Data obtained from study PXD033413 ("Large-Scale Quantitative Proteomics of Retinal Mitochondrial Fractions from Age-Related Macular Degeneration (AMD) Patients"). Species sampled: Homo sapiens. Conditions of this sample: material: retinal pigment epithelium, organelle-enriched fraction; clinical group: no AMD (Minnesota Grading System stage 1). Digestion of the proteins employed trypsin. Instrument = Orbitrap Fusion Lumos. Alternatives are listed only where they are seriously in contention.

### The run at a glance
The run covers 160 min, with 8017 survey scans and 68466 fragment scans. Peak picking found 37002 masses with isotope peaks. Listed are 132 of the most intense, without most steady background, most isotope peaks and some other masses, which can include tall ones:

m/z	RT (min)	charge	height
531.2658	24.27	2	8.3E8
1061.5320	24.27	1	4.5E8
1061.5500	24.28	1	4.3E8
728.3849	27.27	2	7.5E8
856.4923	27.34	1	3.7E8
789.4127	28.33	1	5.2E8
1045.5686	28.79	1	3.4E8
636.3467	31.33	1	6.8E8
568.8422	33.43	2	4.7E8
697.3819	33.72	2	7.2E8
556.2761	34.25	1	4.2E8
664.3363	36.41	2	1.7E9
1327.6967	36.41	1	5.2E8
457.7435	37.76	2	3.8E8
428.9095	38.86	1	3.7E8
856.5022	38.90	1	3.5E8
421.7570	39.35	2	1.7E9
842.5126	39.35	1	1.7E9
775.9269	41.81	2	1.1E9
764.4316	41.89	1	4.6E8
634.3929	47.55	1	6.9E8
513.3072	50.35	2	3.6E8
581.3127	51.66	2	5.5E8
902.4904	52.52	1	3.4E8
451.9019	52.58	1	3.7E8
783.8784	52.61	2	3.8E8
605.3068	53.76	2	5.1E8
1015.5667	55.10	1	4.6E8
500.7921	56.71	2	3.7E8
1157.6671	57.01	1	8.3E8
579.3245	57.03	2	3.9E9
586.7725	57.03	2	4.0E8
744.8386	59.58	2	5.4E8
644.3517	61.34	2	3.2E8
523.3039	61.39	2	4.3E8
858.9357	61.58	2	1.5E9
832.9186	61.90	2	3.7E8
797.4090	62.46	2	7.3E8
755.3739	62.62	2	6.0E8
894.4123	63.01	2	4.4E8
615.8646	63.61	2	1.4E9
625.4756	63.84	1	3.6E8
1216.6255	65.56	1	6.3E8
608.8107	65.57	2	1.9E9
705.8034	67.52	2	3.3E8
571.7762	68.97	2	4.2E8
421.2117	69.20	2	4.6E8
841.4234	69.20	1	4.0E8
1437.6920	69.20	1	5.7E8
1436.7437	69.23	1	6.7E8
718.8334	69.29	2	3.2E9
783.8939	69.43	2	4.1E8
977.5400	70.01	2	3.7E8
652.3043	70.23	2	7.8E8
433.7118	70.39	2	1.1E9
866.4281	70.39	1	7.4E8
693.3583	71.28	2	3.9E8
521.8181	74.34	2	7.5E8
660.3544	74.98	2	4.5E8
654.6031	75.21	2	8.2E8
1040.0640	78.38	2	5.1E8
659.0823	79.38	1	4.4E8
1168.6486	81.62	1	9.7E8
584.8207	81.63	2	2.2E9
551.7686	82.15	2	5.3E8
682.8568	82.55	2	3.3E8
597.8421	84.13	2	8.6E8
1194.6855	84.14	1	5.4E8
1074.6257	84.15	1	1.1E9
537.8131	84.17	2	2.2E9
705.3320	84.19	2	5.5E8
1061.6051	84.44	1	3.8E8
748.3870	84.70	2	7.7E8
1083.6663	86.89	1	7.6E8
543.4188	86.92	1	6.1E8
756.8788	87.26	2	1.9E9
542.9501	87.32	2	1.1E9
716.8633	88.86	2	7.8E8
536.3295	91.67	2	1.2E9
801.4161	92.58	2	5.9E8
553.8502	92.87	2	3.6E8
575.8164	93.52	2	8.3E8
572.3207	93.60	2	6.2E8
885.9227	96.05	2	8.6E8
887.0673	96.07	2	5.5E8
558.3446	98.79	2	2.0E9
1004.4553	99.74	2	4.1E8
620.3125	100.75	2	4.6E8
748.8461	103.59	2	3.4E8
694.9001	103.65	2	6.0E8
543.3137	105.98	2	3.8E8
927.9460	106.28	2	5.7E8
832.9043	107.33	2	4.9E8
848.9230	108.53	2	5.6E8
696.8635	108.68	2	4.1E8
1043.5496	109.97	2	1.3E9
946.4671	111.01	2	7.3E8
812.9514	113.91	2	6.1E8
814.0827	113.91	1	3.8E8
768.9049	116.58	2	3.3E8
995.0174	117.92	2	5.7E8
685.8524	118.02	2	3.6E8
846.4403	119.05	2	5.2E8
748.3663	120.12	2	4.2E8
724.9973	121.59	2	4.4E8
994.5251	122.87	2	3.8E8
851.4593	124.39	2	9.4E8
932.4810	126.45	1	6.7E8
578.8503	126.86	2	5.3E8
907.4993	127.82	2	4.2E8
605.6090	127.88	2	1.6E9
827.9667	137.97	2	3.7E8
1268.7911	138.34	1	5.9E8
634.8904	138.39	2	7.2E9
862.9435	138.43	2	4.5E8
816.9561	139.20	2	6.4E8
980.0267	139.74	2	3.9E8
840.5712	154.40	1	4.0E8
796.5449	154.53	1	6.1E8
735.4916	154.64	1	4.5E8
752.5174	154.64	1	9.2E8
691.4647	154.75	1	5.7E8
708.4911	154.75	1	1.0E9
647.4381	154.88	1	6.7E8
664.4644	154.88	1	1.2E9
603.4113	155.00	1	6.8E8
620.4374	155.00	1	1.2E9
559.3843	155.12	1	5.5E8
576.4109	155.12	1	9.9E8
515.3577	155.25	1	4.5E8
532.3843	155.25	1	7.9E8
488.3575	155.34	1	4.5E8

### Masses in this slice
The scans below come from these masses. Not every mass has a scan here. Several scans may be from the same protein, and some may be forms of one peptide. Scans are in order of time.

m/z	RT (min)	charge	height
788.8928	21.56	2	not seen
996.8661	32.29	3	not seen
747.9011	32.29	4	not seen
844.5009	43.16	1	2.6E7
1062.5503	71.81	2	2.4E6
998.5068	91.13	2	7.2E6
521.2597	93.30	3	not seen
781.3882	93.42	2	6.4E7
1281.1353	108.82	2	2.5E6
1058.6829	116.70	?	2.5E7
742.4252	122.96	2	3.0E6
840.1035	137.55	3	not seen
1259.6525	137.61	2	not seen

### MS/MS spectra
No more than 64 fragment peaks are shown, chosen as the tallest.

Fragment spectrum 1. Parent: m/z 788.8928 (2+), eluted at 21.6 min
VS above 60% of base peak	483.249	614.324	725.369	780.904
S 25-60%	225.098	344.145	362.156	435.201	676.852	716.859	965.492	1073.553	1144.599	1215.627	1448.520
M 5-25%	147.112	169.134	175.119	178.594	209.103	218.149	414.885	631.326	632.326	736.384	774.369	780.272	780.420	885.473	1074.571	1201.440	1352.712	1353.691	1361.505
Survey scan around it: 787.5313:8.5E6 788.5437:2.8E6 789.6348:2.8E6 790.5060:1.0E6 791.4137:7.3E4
Proposed sequence: SHHAASTTTAPTPAAR - 90%
Fragment matches: 175.119 [y1], 225.098 [b2], 344.145 [b3-H2O], 362.156 [b3], 676.852 [y14^2+], 736.384 [y15-H2O^2+], 885.473 [y9], 1073.553 [y11], 1144.599 [y12], 1215.627 [y13]

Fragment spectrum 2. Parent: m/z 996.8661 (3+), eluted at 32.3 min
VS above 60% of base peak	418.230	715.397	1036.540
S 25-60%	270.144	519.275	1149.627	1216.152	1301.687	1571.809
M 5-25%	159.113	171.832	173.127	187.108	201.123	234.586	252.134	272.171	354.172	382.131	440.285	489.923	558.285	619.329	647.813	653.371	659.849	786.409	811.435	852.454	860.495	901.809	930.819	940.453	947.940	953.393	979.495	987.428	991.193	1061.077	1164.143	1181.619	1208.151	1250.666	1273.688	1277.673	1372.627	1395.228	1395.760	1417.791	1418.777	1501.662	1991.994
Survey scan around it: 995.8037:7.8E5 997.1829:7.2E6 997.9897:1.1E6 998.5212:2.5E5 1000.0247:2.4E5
Proposed sequence: VTSVGNPTIKPHSVPSHTLPSHPVTPSSK - 90%
Fragment matches: 159.113 [int. SV-CO], 173.127 [a2], 187.108 [int. SV], 201.123 [b2], 270.144 [b3-H2O], 418.230 [y4], 440.285 [int. PTIK], 519.275 [y5], 558.285 [b6], 659.849 [b13^2+], 715.397 [y7], 786.409 [y15^2+], 852.454 [y8], 991.193 [precursor-NH3^3+], 1036.540 [y10], 1149.627 [y11], 1216.152 [y23^2+], 1250.666 [y12], 1277.673 [b25-NH3^2+], 1301.687 [y25^2+], 1417.791 [b14], 1571.809 [y15], 1991.994 [y19]

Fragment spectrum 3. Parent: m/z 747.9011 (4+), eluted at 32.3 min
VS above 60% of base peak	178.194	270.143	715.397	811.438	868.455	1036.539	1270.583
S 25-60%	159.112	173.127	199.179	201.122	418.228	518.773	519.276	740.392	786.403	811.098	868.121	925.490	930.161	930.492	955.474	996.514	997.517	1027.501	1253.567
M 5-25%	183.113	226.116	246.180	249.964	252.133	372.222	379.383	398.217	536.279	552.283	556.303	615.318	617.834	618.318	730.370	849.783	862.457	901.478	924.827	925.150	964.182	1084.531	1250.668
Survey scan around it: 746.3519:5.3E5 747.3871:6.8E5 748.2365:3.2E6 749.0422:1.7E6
The same neutral mass as scan 2, at another charge and at about the same time. The peaks in common include that scan's b2, y4, y5, y7, y10, y12 and y15^2+.
Proposed sequence: VTSVGNPTIKPHSVPSHTLPSHPVTPSSK - 90%
Fragment matches: 173.127 [a2], 183.113 [b2-H2O], 201.122 [b2], 270.143 [b3-H2O], 418.228 [y4], 518.773 [y10^2+], 519.276 [y5], 536.279 [int. PSHTL], 715.397 [y7], 786.403 [y15^2+], 811.098 [y23^3+], 811.438 [y23^3+ isotope], 868.121 [y25^3+], 868.455 [y25^3+ isotope], 930.161 [y27^3+], 930.492 [y27^3+ isotope], 996.514 [y19^2+], 1036.539 [y10], 1250.668 [y12]

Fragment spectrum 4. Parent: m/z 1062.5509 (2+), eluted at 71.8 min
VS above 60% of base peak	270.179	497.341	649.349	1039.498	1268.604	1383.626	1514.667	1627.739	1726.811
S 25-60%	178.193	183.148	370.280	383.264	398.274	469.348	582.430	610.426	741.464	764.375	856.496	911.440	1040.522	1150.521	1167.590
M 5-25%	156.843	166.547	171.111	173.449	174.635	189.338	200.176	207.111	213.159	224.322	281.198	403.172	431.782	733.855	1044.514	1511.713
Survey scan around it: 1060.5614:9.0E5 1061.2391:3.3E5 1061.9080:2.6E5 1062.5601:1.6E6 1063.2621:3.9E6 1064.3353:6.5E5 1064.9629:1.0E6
Proposed sequence: KVAVVLMDTQGAFDSQSTVK - 90%
Fragment matches: 171.111 [int. VA], 200.176 [a2], 213.159 [int. VL], 270.179 [int. VAV], 281.198 [b3-H2O], 370.280 [a4], 383.264 [int. AVVL], 398.274 [b4], 469.348 [a5], 497.341 [b5], 582.430 [a6], 610.426 [b6], 649.349 [y6], 741.464 [b7], 764.375 [y7], 856.496 [b8], 911.440 [y8], 1039.498 [y10], 1150.521 [y11-NH3], 1268.604 [y12], 1383.626 [y13], 1514.667 [y14], 1627.739 [y15], 1726.811 [y16]

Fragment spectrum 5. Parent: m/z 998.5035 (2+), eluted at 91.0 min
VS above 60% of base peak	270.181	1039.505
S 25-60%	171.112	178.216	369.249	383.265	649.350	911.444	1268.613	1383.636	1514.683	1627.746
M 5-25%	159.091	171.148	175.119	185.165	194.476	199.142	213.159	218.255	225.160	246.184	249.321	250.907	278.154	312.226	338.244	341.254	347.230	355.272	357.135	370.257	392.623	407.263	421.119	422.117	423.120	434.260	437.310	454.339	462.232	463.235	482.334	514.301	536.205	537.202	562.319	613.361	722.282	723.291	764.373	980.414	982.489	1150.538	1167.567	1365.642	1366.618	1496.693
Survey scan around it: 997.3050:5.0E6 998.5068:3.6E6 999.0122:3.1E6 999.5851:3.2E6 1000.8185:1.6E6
Relative to scan 4, the neutral mass is about 128.09 Da lighter. Shared peaks include that scan's y6, y7, y8, y10, y12, y13, y14 and y15. Moved by the same mass: scan 4's b4 to 270.181 (b3 here), b5 to 369.249 (b4 here), b6 to 482.334 (b5 here).
Proposed sequence: VAVVLMDTQGAFDSQSTVK - 99%
Fragment matches: 171.112 [b2], 171.148 [int. VV-CO], 185.165 [int. VL-CO], 199.142 [int. VV], 213.159 [int. VL], 246.184 [y2], 270.181 [b3], 312.226 [int. VVL], 341.254 [a4], 347.230 [y3], 369.249 [b4], 383.265 [int. AVVL], 434.260 [y4], 454.339 [a5], 482.334 [b5], 562.319 [y5], 649.350 [y6], 764.373 [y7], 911.444 [y8], 982.489 [y9], 1039.505 [y10], 1150.538 [y11-NH3], 1167.567 [y11], 1268.613 [y12], 1365.642 [y13-H2O], 1366.618 [y13-NH3], 1383.636 [y13], 1514.683 [y14], 1627.746 [y15]

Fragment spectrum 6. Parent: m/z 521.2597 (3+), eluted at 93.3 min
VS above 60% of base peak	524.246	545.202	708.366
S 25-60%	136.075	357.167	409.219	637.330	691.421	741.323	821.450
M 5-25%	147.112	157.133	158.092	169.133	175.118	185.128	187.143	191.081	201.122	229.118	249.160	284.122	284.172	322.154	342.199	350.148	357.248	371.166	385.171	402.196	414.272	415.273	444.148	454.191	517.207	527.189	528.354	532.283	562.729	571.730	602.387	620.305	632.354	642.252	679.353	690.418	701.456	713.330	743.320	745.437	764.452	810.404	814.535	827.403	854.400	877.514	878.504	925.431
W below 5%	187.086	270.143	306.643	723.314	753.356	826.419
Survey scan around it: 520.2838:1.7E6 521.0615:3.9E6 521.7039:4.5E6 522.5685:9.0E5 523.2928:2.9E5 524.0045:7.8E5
Proposed sequence: TPADC(cam)PVIAIDSFR - 98%
Fragment matches: 157.133 [int. IA-CO], 158.092 [y1-NH3], 175.118 [y1], 185.128 [int. IA], 270.143 [b3], 284.122 [int. PAD], 385.171 [b4], 409.219 [y3], 517.207 [a5], 524.246 [y4], 527.189 [b5-H2O], 545.202 [b5], 620.305 [y5-NH3], 637.330 [y5], 642.252 [b6], 708.366 [y6], 713.330 [a7], 723.314 [b7-H2O], 741.323 [b7], 821.450 [y7], 854.400 [b8]
Apparently also in the isolation window: DLIVATIAVK/2 at m/z 521.83, with 147.112 [y1], 229.118 [b2], 342.199 [b3], 602.387 [y6], 701.456 [y7], 814.535 [y8]

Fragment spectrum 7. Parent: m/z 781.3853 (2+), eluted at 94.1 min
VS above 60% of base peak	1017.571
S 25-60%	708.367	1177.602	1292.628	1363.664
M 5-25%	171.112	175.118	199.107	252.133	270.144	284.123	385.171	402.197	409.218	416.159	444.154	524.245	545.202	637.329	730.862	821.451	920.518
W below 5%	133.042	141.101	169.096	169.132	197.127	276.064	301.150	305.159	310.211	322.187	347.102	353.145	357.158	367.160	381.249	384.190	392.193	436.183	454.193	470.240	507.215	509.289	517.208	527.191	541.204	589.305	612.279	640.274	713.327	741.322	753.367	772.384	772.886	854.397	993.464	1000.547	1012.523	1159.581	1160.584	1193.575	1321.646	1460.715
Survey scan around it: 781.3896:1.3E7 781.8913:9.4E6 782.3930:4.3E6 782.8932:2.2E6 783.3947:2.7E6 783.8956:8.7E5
The same neutral mass as scan 6, at another charge. Shared peaks include that scan's b5, b7, y1, y3, y4, y5, y6 and y7.
Proposed sequence: TPADC(cam)PVIAIDSFR - 99%
Fragment matches: 133.042 [imm. C(cam)], 141.101 [int. PA-CO], 169.096 [int. PA], 169.132 [int. PV-CO], 171.112 [a2], 175.118 [y1], 197.127 [int. PV], 199.107 [b2], 252.133 [b3-H2O], 270.144 [b3], 276.064 [int. DC(cam)], 284.123 [int. PAD], 305.159 [y2-NH3], 310.211 [int. PVI], 322.187 [y2], 347.102 [int. ADC(cam)], 357.158 [int. C(cam)PV], 367.160 [b4-H2O], 381.249 [int. PVIA], 385.171 [b4], 392.193 [y3-NH3], 409.218 [y3], 444.154 [int. PADC(cam)], 470.240 [int. C(cam)PVI], 507.215 [y4-NH3], 509.289 [y9^2+], 517.208 [a5], 524.245 [y4], 527.191 [b5-H2O], 541.204 [int. PADC(cam)P], 545.202 [b5], 589.305 [y10^2+], 637.329 [y5], 640.274 [int. PADC(cam)PV], 708.367 [y6], 713.327 [a7], 730.862 [y13^2+], 741.322 [b7], 772.384 [precursor-H2O^2+], 772.886 [precursor-H2O^2+ isotope], 821.451 [y7], 920.518 [y8], 1000.547 [y9-NH3], 1017.571 [y9], 1159.581 [y10-H2O], 1160.584 [y10-NH3], 1177.602 [y10], 1292.628 [y11], 1363.664 [y12], 1460.715 [y13]

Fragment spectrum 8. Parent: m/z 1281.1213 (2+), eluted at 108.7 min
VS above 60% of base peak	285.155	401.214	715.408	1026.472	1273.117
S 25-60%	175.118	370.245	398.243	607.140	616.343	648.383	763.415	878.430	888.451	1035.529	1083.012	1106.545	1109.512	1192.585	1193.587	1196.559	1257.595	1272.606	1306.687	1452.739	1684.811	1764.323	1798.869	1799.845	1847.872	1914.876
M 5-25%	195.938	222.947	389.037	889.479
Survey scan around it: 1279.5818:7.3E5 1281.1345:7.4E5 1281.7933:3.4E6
Proposed sequence: VANILHDDC(cam)AFLSAFGDVSKPER - 99%
Fragment matches: 175.118 [y1], 285.155 [b3], 370.245 [a4], 398.243 [b4], 401.214 [y3], 616.343 [y5], 648.383 [b6], 715.408 [y6], 763.415 [b7], 878.430 [b8], 1109.512 [b10], 1192.585 [y11], 1193.587 [y11 isotope], 1272.606 [precursor-NH3^2+], 1273.117 [precursor-NH3^2+ isotope], 1452.739 [y13], 1798.869 [y16]

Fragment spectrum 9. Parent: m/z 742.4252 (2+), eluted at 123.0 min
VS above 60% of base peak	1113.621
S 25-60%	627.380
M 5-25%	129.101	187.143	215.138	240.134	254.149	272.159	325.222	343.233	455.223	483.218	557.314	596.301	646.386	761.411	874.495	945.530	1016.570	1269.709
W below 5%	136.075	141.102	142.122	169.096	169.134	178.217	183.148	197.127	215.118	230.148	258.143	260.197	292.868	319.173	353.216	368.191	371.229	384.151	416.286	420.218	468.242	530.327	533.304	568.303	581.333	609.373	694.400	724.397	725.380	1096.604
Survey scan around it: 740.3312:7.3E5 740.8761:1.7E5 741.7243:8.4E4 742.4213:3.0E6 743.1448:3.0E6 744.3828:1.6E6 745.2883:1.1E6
Proposed sequence: LTGVPAALDLITSGR - 99%
Fragment matches: 141.102 [int. PA-CO], 169.096 [int. PA], 187.143 [a2], 197.127 [b2-H2O], 215.138 [b2], 240.134 [int. PAA], 254.149 [b3-H2O], 258.143 [int. TGV], 272.159 [b3], 319.173 [y3], 343.233 [a4], 353.216 [b4-H2O], 371.229 [b4], 420.218 [y4], 468.242 [int. PAALD], 533.304 [y5], 557.314 [y11^2+], 646.386 [y6], 761.411 [y7], 874.495 [y8], 945.530 [y9], 1016.570 [y10], 1096.604 [y11-NH3], 1113.621 [y11], 1269.709 [y13]

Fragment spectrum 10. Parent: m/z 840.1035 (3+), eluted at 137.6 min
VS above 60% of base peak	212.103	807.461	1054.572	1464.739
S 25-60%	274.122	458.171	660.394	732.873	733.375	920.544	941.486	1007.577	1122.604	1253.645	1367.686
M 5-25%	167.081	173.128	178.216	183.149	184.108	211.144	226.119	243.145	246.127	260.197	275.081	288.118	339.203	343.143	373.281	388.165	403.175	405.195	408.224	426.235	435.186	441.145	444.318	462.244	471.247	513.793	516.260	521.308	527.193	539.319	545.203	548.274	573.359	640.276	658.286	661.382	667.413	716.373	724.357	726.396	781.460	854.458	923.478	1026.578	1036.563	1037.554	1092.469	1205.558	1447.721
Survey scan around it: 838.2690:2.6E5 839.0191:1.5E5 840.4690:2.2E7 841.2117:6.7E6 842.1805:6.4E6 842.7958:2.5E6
Proposed sequence: LC(cam)NKPIQSLPNMDSIFSEALLK - 99%
Fragment matches: 183.149 [int. PI-CO], 184.108 [int. PN-CO], 211.144 [int. PI], 212.103 [int. PN], 243.145 [int. NK], 246.127 [a2], 260.197 [y2], 274.122 [b2], 275.081 [int. C(cam)N], 288.118 [int. SEA], 339.203 [int. PIQ], 343.143 [int. PNM], 373.281 [y3], 388.165 [b3], 403.175 [int. C(cam)NK], 426.235 [int. PIQS], 435.186 [int. FSEA], 444.318 [y4], 458.171 [int. PNMD], 462.244 [b8-H2O^2+], 471.247 [b8^2+], 516.260 [b4], 539.319 [int. PIQSL], 545.203 [int. PNMDS], 573.359 [y5], 658.286 [int. PNMDSI], 660.394 [y6], 724.357 [y13-NH3^2+], 726.396 [b6], 732.873 [y13^2+], 733.375 [y13^2+ isotope], 807.461 [y7], 854.458 [b7], 920.544 [y8], 923.478 [b8-H2O], 941.486 [b8], 1007.577 [y9], 1026.578 [a9], 1036.563 [b9-H2O], 1037.554 [b9-NH3], 1054.572 [b9], 1122.604 [y10], 1253.645 [y11], 1367.686 [y12], 1447.721 [y13-NH3], 1464.739 [y13]

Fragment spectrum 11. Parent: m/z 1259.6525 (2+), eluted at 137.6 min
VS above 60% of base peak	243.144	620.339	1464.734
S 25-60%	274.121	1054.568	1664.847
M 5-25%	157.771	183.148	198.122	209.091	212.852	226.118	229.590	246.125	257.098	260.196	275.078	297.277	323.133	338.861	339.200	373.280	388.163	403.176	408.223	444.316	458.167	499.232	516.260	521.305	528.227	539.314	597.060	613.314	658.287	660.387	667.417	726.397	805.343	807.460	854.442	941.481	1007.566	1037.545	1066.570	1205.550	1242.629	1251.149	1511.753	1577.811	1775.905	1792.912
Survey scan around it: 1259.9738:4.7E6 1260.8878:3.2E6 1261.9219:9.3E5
The same neutral mass as scan 10, at another charge and at about the same time. The peaks in common include that scan's b9, y2, y3, y4, y6, y7, y9 and y13.
Proposed sequence: LC(cam)NKPIQSLPNMDSIFSEALLK - 99%
Fragment matches: 243.144 [int. NK], 246.125 [a2], 260.196 [y2], 274.121 [b2], 275.078 [int. C(cam)N], 339.200 [int. PIQ], 373.280 [y3], 388.163 [b3], 403.176 [int. C(cam)NK], 444.316 [y4], 458.167 [int. PNMD], 499.232 [b4-NH3], 516.260 [b4], 539.314 [int. PIQSL], 613.314 [b5], 658.287 [int. PNMDSI], 660.387 [y6], 726.397 [b6], 807.460 [y7], 854.442 [b7], 941.481 [b8], 1007.566 [y9], 1037.545 [b9-NH3], 1054.568 [b9], 1251.149 [precursor-NH3^2+], 1464.734 [y13], 1577.811 [y14], 1664.847 [y15], 1775.905 [y16-NH3], 1792.912 [y16]

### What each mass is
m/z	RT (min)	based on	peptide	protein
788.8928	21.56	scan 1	SHHAASTTTAPTPAAR	HUWE1
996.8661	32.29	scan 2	VTSVGNPTIKPHSVPSHTLPSHPVTPSSK	ARHGEF7
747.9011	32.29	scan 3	VTSVGNPTIKPHSVPSHTLPSHPVTPSSK	ARHGEF7
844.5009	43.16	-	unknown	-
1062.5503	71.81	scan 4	KVAVVLMDTQGAFDSQSTVK	ATL3
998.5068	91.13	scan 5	VAVVLMDTQGAFDSQSTVK	ATL3
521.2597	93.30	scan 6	TPADC(cam)PVIAIDSFR	ERP44
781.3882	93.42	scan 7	TPADC(cam)PVIAIDSFR	ERP44
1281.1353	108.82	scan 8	VANILHDDC(cam)AFLSAFGDVSKPER	ERP44
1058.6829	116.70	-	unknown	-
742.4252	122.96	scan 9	LTGVPAALDLITSGR	EHHADH
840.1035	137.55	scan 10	LC(cam)NKPIQSLPNMDSIFSEALLK	EHHADH
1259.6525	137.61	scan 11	LC(cam)NKPIQSLPNMDSIFSEALLK	EHHADH

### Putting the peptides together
- Scans 4 and 5: 2 peptides of Atlastin-3 (ATL3, Q6DD88). These scans cover residues 135-154 of its 541 residues.
- Scans 6, 7 and 8: 2 peptides of Endoplasmic reticulum resident protein 44 (ERP44, Q9BS26). These scans cover residues 181-203 and 314-327 of its 406 residues.
- Scans 9, 10 and 11: 2 peptides of Peroxisomal bifunctional enzyme (EHHADH, Q08426). These scans cover residues 142-156 and 198-219 of its 723 residues.